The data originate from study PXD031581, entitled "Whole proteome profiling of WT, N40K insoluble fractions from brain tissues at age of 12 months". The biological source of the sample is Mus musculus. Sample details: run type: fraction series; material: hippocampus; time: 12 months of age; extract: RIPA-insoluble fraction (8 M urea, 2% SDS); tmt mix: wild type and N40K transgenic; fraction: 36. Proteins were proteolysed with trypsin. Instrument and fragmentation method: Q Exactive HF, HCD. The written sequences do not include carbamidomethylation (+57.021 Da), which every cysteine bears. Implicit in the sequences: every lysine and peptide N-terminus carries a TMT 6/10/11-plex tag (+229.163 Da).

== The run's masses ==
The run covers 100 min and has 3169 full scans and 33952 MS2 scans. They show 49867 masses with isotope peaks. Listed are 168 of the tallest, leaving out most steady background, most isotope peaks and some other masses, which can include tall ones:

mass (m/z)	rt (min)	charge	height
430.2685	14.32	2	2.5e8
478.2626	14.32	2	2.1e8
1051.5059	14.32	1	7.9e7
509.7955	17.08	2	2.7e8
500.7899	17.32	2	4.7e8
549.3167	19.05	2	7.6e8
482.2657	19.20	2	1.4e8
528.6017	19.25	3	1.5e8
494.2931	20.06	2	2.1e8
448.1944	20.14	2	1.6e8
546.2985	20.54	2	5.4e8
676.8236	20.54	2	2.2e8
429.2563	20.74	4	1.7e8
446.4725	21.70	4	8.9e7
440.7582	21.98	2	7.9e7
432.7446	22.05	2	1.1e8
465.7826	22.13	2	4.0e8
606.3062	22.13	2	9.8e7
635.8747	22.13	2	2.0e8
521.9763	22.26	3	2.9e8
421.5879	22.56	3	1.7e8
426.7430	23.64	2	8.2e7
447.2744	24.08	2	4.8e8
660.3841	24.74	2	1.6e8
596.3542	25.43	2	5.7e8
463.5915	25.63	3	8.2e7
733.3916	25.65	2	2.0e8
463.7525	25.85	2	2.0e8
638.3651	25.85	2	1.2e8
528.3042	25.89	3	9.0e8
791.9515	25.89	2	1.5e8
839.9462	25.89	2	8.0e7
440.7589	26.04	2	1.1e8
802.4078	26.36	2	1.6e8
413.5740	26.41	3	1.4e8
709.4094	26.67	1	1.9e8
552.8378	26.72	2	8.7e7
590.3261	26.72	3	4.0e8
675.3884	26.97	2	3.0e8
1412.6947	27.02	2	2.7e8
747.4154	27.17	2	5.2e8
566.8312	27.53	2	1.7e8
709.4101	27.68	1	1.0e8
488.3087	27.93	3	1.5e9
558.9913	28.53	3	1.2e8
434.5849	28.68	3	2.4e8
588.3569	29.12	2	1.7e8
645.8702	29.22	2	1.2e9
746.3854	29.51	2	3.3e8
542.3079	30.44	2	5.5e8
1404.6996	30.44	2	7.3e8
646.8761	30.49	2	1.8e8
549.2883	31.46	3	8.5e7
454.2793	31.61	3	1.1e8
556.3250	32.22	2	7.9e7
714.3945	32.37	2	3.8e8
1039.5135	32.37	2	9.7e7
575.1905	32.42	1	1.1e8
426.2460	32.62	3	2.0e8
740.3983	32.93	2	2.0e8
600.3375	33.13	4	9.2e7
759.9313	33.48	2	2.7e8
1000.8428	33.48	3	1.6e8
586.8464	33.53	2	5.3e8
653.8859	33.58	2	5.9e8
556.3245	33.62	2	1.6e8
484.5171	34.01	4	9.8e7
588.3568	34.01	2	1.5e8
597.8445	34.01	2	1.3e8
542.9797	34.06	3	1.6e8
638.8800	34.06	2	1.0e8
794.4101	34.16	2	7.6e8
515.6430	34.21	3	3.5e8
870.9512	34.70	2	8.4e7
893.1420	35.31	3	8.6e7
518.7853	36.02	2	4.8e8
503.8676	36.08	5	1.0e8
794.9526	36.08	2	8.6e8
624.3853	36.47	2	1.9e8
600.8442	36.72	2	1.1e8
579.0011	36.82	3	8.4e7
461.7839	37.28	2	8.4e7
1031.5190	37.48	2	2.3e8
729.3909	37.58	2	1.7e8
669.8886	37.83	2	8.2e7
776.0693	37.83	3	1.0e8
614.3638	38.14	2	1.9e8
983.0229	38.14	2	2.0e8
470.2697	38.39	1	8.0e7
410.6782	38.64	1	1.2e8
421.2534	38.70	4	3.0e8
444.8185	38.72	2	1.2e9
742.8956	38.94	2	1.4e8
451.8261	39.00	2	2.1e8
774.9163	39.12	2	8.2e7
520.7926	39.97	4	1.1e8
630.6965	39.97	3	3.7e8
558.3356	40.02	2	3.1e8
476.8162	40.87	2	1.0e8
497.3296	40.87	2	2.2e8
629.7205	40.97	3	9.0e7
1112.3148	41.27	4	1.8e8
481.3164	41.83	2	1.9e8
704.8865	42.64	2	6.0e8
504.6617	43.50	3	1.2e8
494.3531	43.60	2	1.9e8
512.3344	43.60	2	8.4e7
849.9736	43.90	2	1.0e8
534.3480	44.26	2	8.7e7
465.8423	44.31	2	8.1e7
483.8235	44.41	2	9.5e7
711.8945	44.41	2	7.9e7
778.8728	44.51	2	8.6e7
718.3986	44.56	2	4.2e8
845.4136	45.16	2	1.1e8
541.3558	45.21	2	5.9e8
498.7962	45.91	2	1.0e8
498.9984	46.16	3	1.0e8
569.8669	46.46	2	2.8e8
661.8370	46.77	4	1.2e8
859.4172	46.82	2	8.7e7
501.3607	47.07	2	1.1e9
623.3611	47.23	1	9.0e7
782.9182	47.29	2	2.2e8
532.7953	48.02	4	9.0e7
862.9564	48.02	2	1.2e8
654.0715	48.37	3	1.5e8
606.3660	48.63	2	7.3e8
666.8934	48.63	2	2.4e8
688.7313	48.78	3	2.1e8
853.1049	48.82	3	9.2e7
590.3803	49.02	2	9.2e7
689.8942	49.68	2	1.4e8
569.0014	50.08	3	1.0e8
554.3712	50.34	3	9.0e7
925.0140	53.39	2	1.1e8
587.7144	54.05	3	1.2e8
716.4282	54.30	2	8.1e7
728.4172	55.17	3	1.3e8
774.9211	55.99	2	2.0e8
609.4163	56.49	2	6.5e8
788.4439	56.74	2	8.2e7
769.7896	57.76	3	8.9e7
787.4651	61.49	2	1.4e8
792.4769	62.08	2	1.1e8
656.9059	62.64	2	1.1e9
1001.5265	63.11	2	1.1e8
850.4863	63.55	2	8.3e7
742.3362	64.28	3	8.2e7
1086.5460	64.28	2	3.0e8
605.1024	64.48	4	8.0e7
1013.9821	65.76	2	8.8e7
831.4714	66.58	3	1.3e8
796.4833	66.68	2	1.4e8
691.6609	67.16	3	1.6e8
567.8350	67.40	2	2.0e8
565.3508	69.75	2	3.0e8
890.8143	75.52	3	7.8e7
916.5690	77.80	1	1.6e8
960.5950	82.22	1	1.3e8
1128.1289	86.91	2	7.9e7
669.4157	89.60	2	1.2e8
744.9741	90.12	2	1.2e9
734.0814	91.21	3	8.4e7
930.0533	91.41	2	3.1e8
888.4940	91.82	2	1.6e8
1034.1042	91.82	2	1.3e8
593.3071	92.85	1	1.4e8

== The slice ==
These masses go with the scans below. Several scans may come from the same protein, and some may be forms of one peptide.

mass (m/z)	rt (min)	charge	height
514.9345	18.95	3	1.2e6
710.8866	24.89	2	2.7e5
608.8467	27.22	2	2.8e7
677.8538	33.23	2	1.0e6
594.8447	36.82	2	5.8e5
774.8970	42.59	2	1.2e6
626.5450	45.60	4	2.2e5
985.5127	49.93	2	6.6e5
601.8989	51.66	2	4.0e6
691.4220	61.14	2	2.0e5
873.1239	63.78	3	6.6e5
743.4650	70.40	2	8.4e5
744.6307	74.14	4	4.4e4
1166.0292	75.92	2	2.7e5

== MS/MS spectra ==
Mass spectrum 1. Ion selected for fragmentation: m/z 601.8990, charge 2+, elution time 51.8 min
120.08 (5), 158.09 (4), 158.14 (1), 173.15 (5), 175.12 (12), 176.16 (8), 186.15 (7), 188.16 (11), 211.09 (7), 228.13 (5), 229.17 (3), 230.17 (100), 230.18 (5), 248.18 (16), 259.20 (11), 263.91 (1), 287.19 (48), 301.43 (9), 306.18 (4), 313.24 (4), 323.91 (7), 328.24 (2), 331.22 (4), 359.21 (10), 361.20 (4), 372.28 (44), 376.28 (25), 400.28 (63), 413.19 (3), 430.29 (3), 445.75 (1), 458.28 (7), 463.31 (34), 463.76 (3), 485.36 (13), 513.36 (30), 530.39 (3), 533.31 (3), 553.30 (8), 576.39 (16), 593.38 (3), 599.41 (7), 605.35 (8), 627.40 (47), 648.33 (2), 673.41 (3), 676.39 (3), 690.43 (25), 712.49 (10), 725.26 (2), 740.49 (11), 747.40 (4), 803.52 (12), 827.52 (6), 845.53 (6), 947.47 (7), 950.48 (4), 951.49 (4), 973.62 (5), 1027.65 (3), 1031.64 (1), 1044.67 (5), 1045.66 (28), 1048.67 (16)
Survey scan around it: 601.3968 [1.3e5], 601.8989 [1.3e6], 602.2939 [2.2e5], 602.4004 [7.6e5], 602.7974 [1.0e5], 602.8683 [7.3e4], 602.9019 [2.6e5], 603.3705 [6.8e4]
Top candidate: GLINLSK [high, 99%]
From: Decorin (Dcn, P28654)
Ion assignments:
376.28,y1 +K
463.31,y2 +S
576.39,y3 +L
690.43,y4 +N
803.52,y5 +I
287.19,b1 +G
400.28,b2 +L
513.36,b3 +I
627.40,b4 +N
740.49,b5 +L
827.52,b6 +S
673.41,y4-NH3
259.20,a1
372.28,a2
485.36,a3
599.41,a4
712.49,a5
593.38,p-NH3²⁺
228.13,int. IN
230.17,tag ion

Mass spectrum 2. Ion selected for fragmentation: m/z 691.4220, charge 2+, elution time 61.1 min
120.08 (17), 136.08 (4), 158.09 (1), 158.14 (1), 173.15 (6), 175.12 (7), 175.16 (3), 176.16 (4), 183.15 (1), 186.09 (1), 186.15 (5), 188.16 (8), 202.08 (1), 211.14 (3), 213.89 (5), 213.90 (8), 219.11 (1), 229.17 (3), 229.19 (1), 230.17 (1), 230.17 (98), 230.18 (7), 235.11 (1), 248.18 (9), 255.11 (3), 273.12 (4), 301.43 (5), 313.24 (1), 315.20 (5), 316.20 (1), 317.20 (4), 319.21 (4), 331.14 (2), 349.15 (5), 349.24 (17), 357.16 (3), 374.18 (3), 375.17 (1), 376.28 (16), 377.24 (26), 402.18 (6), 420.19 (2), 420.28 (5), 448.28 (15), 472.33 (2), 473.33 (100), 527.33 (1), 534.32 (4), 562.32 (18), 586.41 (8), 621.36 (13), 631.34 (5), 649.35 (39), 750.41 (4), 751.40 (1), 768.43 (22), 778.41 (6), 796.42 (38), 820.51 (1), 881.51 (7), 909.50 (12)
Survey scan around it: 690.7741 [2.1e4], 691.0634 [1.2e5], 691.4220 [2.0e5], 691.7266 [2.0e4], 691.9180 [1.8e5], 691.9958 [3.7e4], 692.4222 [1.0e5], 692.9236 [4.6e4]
Top candidate: FANSFIPK [fairly high, 90%]
From: Vacuolar protein sorting-associated protein 53 homolog (Vps53, Q8CCB4)
Ion assignments:
376.28,y1 +K
473.33,y2 +P
586.41,y3 +I
820.51,y5 +SF
377.24,b1 +F
448.28,b2 +A
562.32,b3 +N
649.35,b4 +S
796.42,b5 +F
909.50,b6 +I
631.34,b4-H2O
778.41,b5-H2O
349.24,a1
420.28,a2
534.32,a3
621.36,a4
768.43,a5
881.51,a6
158.09,int. AN-CO
183.15,int. IP-CO
186.09,int. AN
202.08,int. NS
211.14,int. IP
235.11,int. SF
255.11,int. ANS-H2O
273.12,int. ANS
331.14,int. NSF-H2O
349.15,int. NSF
420.19,int. ANSF
120.08,imm(F)
230.17,tag ion

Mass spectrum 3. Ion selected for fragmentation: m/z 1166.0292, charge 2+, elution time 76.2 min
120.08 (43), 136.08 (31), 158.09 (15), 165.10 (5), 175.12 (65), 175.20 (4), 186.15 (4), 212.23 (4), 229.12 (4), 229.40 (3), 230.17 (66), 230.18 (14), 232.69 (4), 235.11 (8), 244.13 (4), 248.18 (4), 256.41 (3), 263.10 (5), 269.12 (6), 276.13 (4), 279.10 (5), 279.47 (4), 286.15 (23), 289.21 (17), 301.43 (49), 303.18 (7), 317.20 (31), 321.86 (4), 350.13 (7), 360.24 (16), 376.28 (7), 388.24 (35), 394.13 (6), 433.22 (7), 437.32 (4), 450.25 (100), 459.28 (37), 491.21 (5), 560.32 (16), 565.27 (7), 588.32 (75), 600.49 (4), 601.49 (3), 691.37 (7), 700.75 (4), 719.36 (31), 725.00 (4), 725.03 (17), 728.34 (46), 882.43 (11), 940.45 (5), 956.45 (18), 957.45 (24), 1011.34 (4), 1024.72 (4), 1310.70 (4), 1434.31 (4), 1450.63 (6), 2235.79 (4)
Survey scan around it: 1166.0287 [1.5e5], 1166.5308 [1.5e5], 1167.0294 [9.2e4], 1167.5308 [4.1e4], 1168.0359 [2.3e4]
Top candidate: SAAEMYGSSFDLDYDFQR [high, 99%]
From: Isoform C1 of Heterogeneous nuclear ribonucleoproteins C1/C2 (Hnrnpc, Q9Z204-2)
Ion assignments:
175.12,y1 +R
303.18,y2 +Q
450.25,y3 +F
565.27,y4 +D
728.34,y5 +Y
956.45,y7 +LD
317.20,b1 +S
388.24,b2 +A
459.28,b3 +A
588.32,b4 +E
719.36,b5 +M
882.43,b6 +Y
158.09,y1-NH3
286.15,y2-NH3
433.22,y3-NH3
289.21,a1
360.24,a2
560.32,a4
691.37,a5
229.12,int. DL
235.11,int. SF
263.10,int. FD
276.13,int. FQ
279.10,int. DY
350.13,int. SFD
394.13,int. DYD
491.21,int. FDLD
120.08,imm(F)
136.08,imm(Y)
230.17,tag ion

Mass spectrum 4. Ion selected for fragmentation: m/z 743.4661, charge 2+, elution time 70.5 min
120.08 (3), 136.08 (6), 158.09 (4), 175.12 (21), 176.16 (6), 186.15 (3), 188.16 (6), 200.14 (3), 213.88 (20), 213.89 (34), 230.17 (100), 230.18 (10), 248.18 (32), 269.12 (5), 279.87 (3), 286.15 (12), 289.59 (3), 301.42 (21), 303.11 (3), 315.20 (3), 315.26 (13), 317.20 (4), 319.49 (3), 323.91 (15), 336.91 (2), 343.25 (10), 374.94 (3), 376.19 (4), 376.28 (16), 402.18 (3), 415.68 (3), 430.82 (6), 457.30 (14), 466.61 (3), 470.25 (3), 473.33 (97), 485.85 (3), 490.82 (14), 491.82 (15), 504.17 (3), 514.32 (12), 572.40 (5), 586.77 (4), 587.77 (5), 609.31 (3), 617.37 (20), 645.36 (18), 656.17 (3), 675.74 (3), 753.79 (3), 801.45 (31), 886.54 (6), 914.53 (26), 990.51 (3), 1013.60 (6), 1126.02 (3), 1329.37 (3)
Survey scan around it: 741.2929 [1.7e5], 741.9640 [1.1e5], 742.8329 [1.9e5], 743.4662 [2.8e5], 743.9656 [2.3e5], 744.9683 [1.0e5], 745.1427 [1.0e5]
Top candidate: INGMVGLVPK [high, 99%]
From: SH2/SH3 adapter protein Nck1 (Nck1, Q99M51)
Ion assignments:
376.28,y1 +K
473.33,y2 +P
572.40,y3 +V
343.25,b1 +I
457.30,b2 +N
514.32,b3 +G
645.36,b4 +M
801.45,b6 +VG
914.53,b7 +L
1013.60,b8 +V
315.26,a1
617.37,a4
886.54,a7
303.11,int. NGM
402.18,int. NGMV
230.17,tag ion

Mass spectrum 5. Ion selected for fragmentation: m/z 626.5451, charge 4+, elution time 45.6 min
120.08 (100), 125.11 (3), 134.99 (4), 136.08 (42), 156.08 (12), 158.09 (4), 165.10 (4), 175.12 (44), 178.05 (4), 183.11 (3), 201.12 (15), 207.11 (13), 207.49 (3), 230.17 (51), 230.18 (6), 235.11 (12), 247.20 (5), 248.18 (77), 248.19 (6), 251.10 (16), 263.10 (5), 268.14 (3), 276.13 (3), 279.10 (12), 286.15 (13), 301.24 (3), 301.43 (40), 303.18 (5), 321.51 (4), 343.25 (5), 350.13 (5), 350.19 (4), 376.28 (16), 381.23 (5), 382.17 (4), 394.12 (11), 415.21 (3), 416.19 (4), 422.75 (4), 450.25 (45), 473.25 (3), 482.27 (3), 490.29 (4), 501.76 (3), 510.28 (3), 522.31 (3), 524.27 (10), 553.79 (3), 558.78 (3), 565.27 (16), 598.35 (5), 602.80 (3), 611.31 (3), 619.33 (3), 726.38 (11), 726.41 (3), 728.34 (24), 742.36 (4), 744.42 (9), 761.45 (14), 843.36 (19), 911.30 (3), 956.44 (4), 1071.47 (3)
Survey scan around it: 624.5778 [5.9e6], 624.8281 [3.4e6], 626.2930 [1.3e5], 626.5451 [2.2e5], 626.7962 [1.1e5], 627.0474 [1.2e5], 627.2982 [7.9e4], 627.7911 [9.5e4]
Against scan 3, the neutral mass is about 172.11 Da heavier. The peaks in common include that scan's y1, y2, y3, y4, y5 and y7.
Top candidate: RSAAEM(ox)YGSSFDLDYDFQR [fairly high, 90%]
From: Isoform C1 of Heterogeneous nuclear ribonucleoproteins C1/C2 (Hnrnpc, Q9Z204-2)
Ion assignments:
175.12,y1 +R
303.18,y2 +Q
450.25,y3 +F
565.27,y4 +D
728.34,y5 +Y
843.36,y6 +D
956.44,y7 +L
1071.47,y8 +D
744.42,b5
158.09,y1-NH3
286.15,y2-NH3
598.35,b4-NH3
726.41,b5-H2O
207.11,int. SF-CO
235.11,int. SF
251.10,int. DY-CO
263.10,int. FD
276.13,int. FQ
279.10,int. DY
350.13,int. SFD
394.12,int. DYD
120.08,imm(F)
136.08,imm(Y)
230.17,tag ion

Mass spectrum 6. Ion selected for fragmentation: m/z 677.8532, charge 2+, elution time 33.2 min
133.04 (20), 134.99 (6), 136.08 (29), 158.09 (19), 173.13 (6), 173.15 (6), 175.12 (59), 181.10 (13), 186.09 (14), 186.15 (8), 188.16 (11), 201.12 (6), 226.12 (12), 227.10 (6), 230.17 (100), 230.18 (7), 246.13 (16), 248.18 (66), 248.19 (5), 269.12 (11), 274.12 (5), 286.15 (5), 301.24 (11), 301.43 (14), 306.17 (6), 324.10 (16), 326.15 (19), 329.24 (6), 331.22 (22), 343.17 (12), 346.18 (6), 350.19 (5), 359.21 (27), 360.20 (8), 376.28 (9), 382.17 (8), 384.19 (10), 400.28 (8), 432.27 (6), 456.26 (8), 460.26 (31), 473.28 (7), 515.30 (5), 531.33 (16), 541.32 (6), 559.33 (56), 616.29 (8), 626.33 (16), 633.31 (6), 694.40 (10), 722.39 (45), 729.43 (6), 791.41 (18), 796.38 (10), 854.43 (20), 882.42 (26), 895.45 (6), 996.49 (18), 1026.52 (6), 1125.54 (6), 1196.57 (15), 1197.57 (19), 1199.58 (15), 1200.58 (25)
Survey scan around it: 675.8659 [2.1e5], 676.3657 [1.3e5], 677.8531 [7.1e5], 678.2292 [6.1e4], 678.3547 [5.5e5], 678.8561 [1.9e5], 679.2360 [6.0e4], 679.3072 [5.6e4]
Top candidate: ETVYCIGQR [high, 99%]
From: SH2/SH3 adapter protein Nck1 (Nck1, Q99M51)
Ion assignments:
175.12,y1 +R
360.20,y3 +GQ
473.28,y4 +I
633.31,y5 +C
796.38,y6 +Y
895.45,y7 +V
996.49,y8 +T
359.21,b1 +E
460.26,b2 +T
559.33,b3 +V
722.39,b4 +Y
882.42,b5 +C
158.09,y1-NH3
286.15,y2-NH3
343.17,y3-NH3
456.26,y4-NH3
616.29,y5-NH3
541.32,b3-H2O
331.22,a1
432.27,a2
531.33,a3
694.40,a4
854.43,a5
173.13,int. TV-CO
186.09,int. GQ
201.12,int. TV
246.13,int. CI-CO
274.12,int. CI
324.10,int. YC
133.04,imm(C(cam))
136.08,imm(Y)
230.17,tag ion

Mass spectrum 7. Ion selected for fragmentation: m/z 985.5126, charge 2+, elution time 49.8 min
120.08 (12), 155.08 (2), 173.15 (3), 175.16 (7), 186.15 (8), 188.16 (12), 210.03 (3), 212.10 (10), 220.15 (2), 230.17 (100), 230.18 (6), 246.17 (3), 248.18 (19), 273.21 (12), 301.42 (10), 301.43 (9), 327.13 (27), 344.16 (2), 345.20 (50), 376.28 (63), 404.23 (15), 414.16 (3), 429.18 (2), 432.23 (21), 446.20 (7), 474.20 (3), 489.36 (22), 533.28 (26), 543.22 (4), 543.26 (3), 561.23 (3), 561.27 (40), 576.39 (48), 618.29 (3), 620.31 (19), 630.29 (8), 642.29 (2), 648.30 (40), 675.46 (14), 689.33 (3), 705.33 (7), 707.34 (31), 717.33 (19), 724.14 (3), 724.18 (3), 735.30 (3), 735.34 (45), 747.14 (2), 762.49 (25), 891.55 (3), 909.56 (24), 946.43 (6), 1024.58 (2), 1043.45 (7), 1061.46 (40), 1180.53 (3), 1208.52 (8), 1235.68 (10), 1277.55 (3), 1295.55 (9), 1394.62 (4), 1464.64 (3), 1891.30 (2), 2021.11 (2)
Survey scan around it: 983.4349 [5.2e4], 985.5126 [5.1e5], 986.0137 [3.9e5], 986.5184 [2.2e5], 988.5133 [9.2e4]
Top candidate: DSESSPNDFSVSLK [high, 99%]
From: SH2/SH3 adapter protein Nck1 (Nck1, Q99M51)
Ion assignments:
376.28,y1 +K
489.36,y2 +L
576.39,y3 +S
675.46,y4 +V
762.49,y5 +S
909.56,y6 +F
1024.58,y7 +D
1235.68,y9 +PN
345.20,b1 +D
432.23,b2 +S
561.27,b3 +E
648.30,b4 +S
735.34,b5 +S
946.43,b7 +PN
1061.46,b8 +D
1208.52,b9 +F
1295.55,b10 +S
1394.62,b11 +V
891.55,y6-H2O
543.26,b3-H2O
630.29,b4-H2O
717.33,b5-H2O
1043.45,b8-H2O
1277.55,b10-H2O
1464.64,b12-NH3
404.23,a2
533.28,a3
620.31,a4
707.34,a5
1180.53,a9
212.10,int. PN
327.13,int. PND
414.16,int. SPND
474.20,int. PNDF
561.23,int. PNDFS
120.08,imm(F)
230.17,tag ion

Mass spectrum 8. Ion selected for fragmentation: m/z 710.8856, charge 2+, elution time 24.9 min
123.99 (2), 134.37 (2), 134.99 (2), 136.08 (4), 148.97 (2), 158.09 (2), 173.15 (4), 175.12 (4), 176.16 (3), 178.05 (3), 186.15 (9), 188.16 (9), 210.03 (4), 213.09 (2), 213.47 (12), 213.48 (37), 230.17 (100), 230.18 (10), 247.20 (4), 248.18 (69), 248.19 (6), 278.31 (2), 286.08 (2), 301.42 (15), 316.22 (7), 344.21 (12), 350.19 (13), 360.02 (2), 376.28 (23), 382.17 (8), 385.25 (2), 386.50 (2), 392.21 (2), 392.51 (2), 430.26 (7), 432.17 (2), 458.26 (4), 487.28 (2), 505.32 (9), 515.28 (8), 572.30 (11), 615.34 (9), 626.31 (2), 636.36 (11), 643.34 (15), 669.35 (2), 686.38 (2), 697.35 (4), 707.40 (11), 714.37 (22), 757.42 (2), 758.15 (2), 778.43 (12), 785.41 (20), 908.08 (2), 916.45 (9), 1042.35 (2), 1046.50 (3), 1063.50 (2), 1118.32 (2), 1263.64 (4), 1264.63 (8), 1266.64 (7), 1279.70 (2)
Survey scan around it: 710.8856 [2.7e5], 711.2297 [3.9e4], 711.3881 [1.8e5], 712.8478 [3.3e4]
Top candidate: NNGGAAAMEK [high, 99%]
From: Phosphoserine aminotransferase (Psat1, Q99K85)
Ion assignments:
376.28,y1 +K
505.32,y2 +E
636.36,y3 +M
707.40,y4 +A
778.43,y5 +A
344.21,b1 +N
458.26,b2 +N
515.28,b3 +G
572.30,b4 +G
643.34,b5 +A
714.37,b6 +A
785.41,b7 +A
916.45,b8 +M
626.31,b5-NH3
697.35,b6-NH3
316.22,a1
430.26,a2
487.28,a3
615.34,a5
686.38,a6
757.42,a7
230.17,tag ion

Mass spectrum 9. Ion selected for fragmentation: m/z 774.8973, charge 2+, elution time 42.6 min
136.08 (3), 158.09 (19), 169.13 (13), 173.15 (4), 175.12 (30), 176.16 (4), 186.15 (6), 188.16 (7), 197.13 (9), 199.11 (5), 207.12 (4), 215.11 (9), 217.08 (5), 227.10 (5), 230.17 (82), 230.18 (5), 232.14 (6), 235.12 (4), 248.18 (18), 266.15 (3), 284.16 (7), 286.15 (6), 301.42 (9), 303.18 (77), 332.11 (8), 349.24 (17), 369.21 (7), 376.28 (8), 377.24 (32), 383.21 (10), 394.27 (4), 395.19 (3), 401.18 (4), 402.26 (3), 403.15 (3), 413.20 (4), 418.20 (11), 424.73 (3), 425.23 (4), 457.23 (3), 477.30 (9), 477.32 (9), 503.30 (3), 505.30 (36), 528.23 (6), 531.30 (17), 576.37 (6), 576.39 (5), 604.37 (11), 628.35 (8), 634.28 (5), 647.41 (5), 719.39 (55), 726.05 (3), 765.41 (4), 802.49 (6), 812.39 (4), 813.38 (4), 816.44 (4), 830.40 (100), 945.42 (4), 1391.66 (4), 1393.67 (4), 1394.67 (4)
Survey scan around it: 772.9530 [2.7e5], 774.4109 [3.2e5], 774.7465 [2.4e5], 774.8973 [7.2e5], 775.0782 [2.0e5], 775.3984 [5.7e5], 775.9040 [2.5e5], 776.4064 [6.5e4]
Top candidate: FQVDPVSEN(deam)AGR [high, 99%]
From: Solute carrier family 12 member 2 (Slc12a2, P55012)
Ion assignments:
175.12,y1 +R
232.14,y2 +G
303.18,y3 +A
418.20,y4 +N(deam)
634.28,y6 +SE
830.40,y8 +PV
945.42,y9 +D
377.24,b1 +F
505.30,b2 +Q
604.37,b3 +V
719.39,b4 +D
816.44,b5 +P
158.09,y1-NH3
215.11,y2-NH3
286.15,y3-NH3
401.18,y4-NH3
812.39,y8-H2O
813.38,y8-NH3
349.24,a1
477.30,a2
576.37,a3
169.13,int. PV-CO
197.13,int. PV
217.08,int. SE
266.15,int. PVS-H2O
284.16,int. PVS
332.11,int. SEN(deam)
403.15,int. SEN(deam)A
413.20,int. PVSE
528.23,int. PVSEN(deam)
230.17,tag ion

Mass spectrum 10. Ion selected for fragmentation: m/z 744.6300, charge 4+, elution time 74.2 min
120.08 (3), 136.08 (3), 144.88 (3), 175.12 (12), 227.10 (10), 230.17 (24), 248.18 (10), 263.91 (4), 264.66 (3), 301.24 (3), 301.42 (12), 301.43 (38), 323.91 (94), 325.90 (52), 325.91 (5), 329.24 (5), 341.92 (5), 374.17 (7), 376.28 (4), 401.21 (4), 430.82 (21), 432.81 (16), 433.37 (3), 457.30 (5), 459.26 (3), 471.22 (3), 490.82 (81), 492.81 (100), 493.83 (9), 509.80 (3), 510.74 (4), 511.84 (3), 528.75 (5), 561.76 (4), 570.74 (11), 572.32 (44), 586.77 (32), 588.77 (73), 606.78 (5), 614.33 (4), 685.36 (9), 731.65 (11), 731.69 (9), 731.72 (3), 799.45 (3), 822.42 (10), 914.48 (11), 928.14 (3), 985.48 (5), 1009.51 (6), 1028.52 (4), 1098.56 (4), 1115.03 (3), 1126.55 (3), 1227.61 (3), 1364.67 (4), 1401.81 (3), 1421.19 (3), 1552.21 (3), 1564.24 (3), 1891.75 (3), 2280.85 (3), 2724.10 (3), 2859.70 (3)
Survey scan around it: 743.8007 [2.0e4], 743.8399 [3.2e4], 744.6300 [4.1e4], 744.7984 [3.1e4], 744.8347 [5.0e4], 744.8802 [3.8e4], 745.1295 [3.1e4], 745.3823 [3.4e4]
Top candidate: VQDINDNPPEFLHEIYHANVPER [high, 99%]
From: Cadherin-11 (Cdh11, P55288)
Ion assignments:
175.12,y1 +R
401.21,y3 +PE
614.33,y5 +NV
685.36,y6 +A
822.42,y7 +H
985.48,y8 +Y
1098.56,y9 +I
1227.61,y10 +E
1364.67,y11 +H
329.24,b1 +V
457.30,b2 +Q
572.32,b3 +D
799.45,b5 +IN
914.48,b6 +D
1028.52,b7 +N
301.24,a1
120.08,imm(F)
136.08,imm(Y)
230.17,tag ion

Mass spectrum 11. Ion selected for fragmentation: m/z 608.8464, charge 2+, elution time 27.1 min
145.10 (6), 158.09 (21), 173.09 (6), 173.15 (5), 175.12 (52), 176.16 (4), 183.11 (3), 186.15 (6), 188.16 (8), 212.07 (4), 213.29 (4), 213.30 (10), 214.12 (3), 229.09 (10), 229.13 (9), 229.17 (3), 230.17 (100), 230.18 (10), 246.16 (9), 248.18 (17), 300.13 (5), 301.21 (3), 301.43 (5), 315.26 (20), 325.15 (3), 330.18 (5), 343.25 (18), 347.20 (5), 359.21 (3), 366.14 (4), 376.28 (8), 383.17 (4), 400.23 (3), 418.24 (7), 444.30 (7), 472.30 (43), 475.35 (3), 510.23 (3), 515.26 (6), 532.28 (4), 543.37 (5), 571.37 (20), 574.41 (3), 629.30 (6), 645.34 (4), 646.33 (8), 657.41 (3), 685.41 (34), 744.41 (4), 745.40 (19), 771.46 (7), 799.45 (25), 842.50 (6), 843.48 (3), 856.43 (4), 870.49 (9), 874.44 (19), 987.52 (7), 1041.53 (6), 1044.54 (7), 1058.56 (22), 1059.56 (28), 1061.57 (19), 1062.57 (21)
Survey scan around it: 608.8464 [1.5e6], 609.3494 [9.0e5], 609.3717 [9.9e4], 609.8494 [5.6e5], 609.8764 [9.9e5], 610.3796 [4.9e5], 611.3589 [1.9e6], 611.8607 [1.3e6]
Top candidate: IEVNNATAR [high, 99%]
From: RNA binding protein fox-1 homolog 3 (Rbfox3, Q8BIF2) (or a close relative)
Ion assignments:
175.12,y1 +R
246.16,y2 +A
347.20,y3 +T
418.24,y4 +A
532.28,y5 +N
646.33,y6 +N
745.40,y7 +V
874.44,y8 +E
343.25,b1 +I
472.30,b2 +E
571.37,b3 +V
685.41,b4 +N
799.45,b5 +N
870.49,b6 +A
158.09,y1-NH3
229.13,y2-NH3
330.18,y3-NH3
400.23,y4-H2O
515.26,y5-NH3
629.30,y6-NH3
856.43,y8-H2O
315.26,a1
444.30,a2
543.37,a3
657.41,a4
771.46,a5
842.50,a6
145.10,int. AT-CO
173.09,int. AT
214.12,int. VN
229.09,int. NN
300.13,int. NNA
230.17,tag ion

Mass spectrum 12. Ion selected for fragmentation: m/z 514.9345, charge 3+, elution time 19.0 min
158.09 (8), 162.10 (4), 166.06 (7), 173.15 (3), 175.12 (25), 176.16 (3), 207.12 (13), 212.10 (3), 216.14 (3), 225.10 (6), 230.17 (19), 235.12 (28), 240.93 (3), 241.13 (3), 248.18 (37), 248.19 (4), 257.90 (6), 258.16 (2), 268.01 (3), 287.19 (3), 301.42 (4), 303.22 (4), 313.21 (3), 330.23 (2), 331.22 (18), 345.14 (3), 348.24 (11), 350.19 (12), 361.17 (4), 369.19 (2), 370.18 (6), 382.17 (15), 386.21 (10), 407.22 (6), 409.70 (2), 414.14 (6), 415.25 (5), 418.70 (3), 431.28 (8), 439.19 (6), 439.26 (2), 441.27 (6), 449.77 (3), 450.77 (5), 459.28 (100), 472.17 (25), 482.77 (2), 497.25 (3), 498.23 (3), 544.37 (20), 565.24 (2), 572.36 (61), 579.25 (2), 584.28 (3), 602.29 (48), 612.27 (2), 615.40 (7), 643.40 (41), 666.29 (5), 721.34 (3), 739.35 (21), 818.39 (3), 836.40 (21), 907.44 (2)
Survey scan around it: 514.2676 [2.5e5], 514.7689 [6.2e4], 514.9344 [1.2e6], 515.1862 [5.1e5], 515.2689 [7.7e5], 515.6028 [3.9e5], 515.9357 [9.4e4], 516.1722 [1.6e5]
Top candidate: TQLAPHSEQM(ox)R [high, 99%]
From: Apolipoprotein A-I (Apoa1, Q00623)
Ion assignments:
175.12,y1 +R
579.25,y4 +EQM(ox)
666.29,y5 +S
331.22,b1 +T
459.28,b2 +Q
572.36,b3 +L
643.40,b4 +A
439.26,b6²⁺ +PH
482.77,b7²⁺ +S
158.09,y1-NH3
258.16,y2-CH4SO
386.21,y3-CH4SO
602.29,y5-CH4SO
739.35,y6-CH4SO
836.40,y7-CH4SO
907.44,y8-CH4SO
441.27,b2-H2O
303.22,a1
431.28,a2
544.37,a3
615.40,a4
207.12,int. PH-CO
225.10,int. HS
235.12,int. PH
345.14,int. SEQ
230.17,tag ion

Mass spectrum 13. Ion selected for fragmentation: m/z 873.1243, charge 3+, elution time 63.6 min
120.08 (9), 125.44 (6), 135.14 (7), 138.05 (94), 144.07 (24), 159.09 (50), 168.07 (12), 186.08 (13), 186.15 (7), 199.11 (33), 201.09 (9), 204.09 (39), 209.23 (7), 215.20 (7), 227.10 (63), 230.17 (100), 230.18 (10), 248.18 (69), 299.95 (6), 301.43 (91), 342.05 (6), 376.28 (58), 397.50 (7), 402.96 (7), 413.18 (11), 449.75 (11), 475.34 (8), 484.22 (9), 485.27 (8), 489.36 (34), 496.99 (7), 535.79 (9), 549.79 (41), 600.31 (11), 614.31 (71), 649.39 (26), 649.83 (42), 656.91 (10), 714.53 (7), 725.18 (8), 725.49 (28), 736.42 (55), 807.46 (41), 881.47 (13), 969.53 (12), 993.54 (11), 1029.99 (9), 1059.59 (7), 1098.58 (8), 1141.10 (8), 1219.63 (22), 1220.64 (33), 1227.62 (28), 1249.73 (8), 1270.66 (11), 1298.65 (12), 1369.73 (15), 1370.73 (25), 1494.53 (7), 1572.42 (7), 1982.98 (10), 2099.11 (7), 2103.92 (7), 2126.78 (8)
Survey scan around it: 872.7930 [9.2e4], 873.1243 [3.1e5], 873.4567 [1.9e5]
Top candidate: DRASPAAAEEAVPEWASCLK as its M+1 isotope [high, 99%]
From: Synaptopodin (Synpo, Q8CC35)
Ion assignments:
376.28,y1 +K
489.36,y2 +L
649.39,y3 +C
736.42,y4 +S
807.46,y5 +A
993.54,y6 +W
1219.63,y8 +PE
449.75,b7²⁺
969.53,b8 +A
485.27,b8²⁺
1098.58,b9 +E
549.79,b9²⁺
1227.62,b10 +E
614.31,b10²⁺
1298.65,b11 +A
649.83,b11²⁺
881.47,b7-NH3
1270.66,a11
413.18,int. PEW
484.22,int. PEWA
159.09,imm(W)
230.17,tag ion
1220.64,y8+i

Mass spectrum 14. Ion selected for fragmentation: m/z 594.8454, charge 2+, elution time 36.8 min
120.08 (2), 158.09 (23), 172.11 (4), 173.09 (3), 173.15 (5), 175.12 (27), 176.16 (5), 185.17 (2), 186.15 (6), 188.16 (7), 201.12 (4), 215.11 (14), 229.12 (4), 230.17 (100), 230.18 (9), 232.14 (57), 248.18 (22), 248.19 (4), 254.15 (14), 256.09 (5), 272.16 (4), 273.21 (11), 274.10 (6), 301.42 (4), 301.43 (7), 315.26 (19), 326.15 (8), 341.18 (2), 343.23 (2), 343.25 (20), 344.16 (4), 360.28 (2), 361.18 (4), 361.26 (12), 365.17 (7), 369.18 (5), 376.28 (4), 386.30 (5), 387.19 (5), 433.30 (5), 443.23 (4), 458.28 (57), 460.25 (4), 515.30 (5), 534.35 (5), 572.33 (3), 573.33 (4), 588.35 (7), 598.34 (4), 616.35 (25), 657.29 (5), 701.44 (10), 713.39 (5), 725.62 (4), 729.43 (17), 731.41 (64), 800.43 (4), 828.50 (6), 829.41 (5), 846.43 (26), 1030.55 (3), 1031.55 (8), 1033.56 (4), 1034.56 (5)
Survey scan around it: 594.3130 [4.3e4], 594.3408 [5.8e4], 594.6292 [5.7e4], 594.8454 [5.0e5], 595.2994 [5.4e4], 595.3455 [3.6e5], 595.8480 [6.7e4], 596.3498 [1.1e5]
Top candidate: LN(deam)GTIVEGR [high, 99%]
From: RNA binding protein fox-1 homolog 3 (Rbfox3, Q8BIF2)
Ion assignments:
175.12,y1 +R
232.14,y2 +G
361.18,y3 +E
460.25,y4 +V
573.33,y5 +I
731.41,y7 +GT
846.43,y8 +N(deam)
343.25,b1 +L
458.28,b2 +N(deam)
515.30,b3 +G
616.35,b4 +T
729.43,b5 +I
828.50,b6 +V
158.09,y1-NH3
215.11,y2-NH3
344.16,y3-NH3
443.23,y4-NH3
713.39,y7-H2O
829.41,y8-NH3
598.34,b4-H2O
315.26,a1
588.35,a4
701.44,a5
201.12,int. VE-CO
229.12,int. VE
254.15,int. GTI-H2O
256.09,int. N(deam)GT-H2O
272.16,int. GTI
274.10,int. N(deam)GT
387.19,int. N(deam)GTI
230.17,tag ion

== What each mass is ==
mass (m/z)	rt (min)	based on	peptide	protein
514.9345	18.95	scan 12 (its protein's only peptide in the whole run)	TQLAPHSEQM(ox)R	Apoa1 (rests on one peptide)
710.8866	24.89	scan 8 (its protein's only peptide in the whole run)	NNGGAAAMEK	Psat1 (rests on one peptide)
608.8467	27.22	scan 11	IEVNNATAR	Rbfox3 (or a close relative)
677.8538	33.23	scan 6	ETVYCIGQR	Nck1
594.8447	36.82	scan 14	LN(deam)GTIVEGR	Rbfox3
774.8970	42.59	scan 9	FQVDPVSEN(deam)AGR	Slc12a2
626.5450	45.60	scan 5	RSAAEM(ox)YGSSFDLDYDFQR	Hnrnpc
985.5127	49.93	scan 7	DSESSPNDFSVSLK	Nck1
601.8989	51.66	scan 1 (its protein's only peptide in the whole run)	GLINLSK	Dcn (rests on one peptide)
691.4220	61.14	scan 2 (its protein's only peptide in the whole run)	FANSFIPK	Vps53 (rests on one peptide)
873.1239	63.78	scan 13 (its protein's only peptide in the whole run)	DRASPAAAEEAVPEWASCLK as its M+1 isotope	Synpo (rests on one peptide)
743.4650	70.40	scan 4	INGMVGLVPK	Nck1
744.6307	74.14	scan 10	VQDINDNPPEFLHEIYHANVPER	Cdh11
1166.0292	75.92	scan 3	SAAEMYGSSFDLDYDFQR	Hnrnpc

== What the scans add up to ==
- Scans 3 and 5: 2 peptides of Isoform C1 of Heterogeneous nuclear ribonucleoproteins C1/C2 (Hnrnpc, Q9Z204-2). These scans cover residues 99-117 of its 300 residues.
- Scans 4, 6 and 7: 3 peptides of SH2/SH3 adapter protein Nck1 (Nck1, Q99M51). These scans cover residues 235-244, 309-322 and 336-344 of its 377 residues.
- Scans 11 and 14: 2 peptides of RNA binding protein fox-1 homolog 3 (Rbfox3, Q8BIF2). These scans cover residues 158-166 and 168-176 of its 374 residues. 1 of the peptides could also come from a close relative.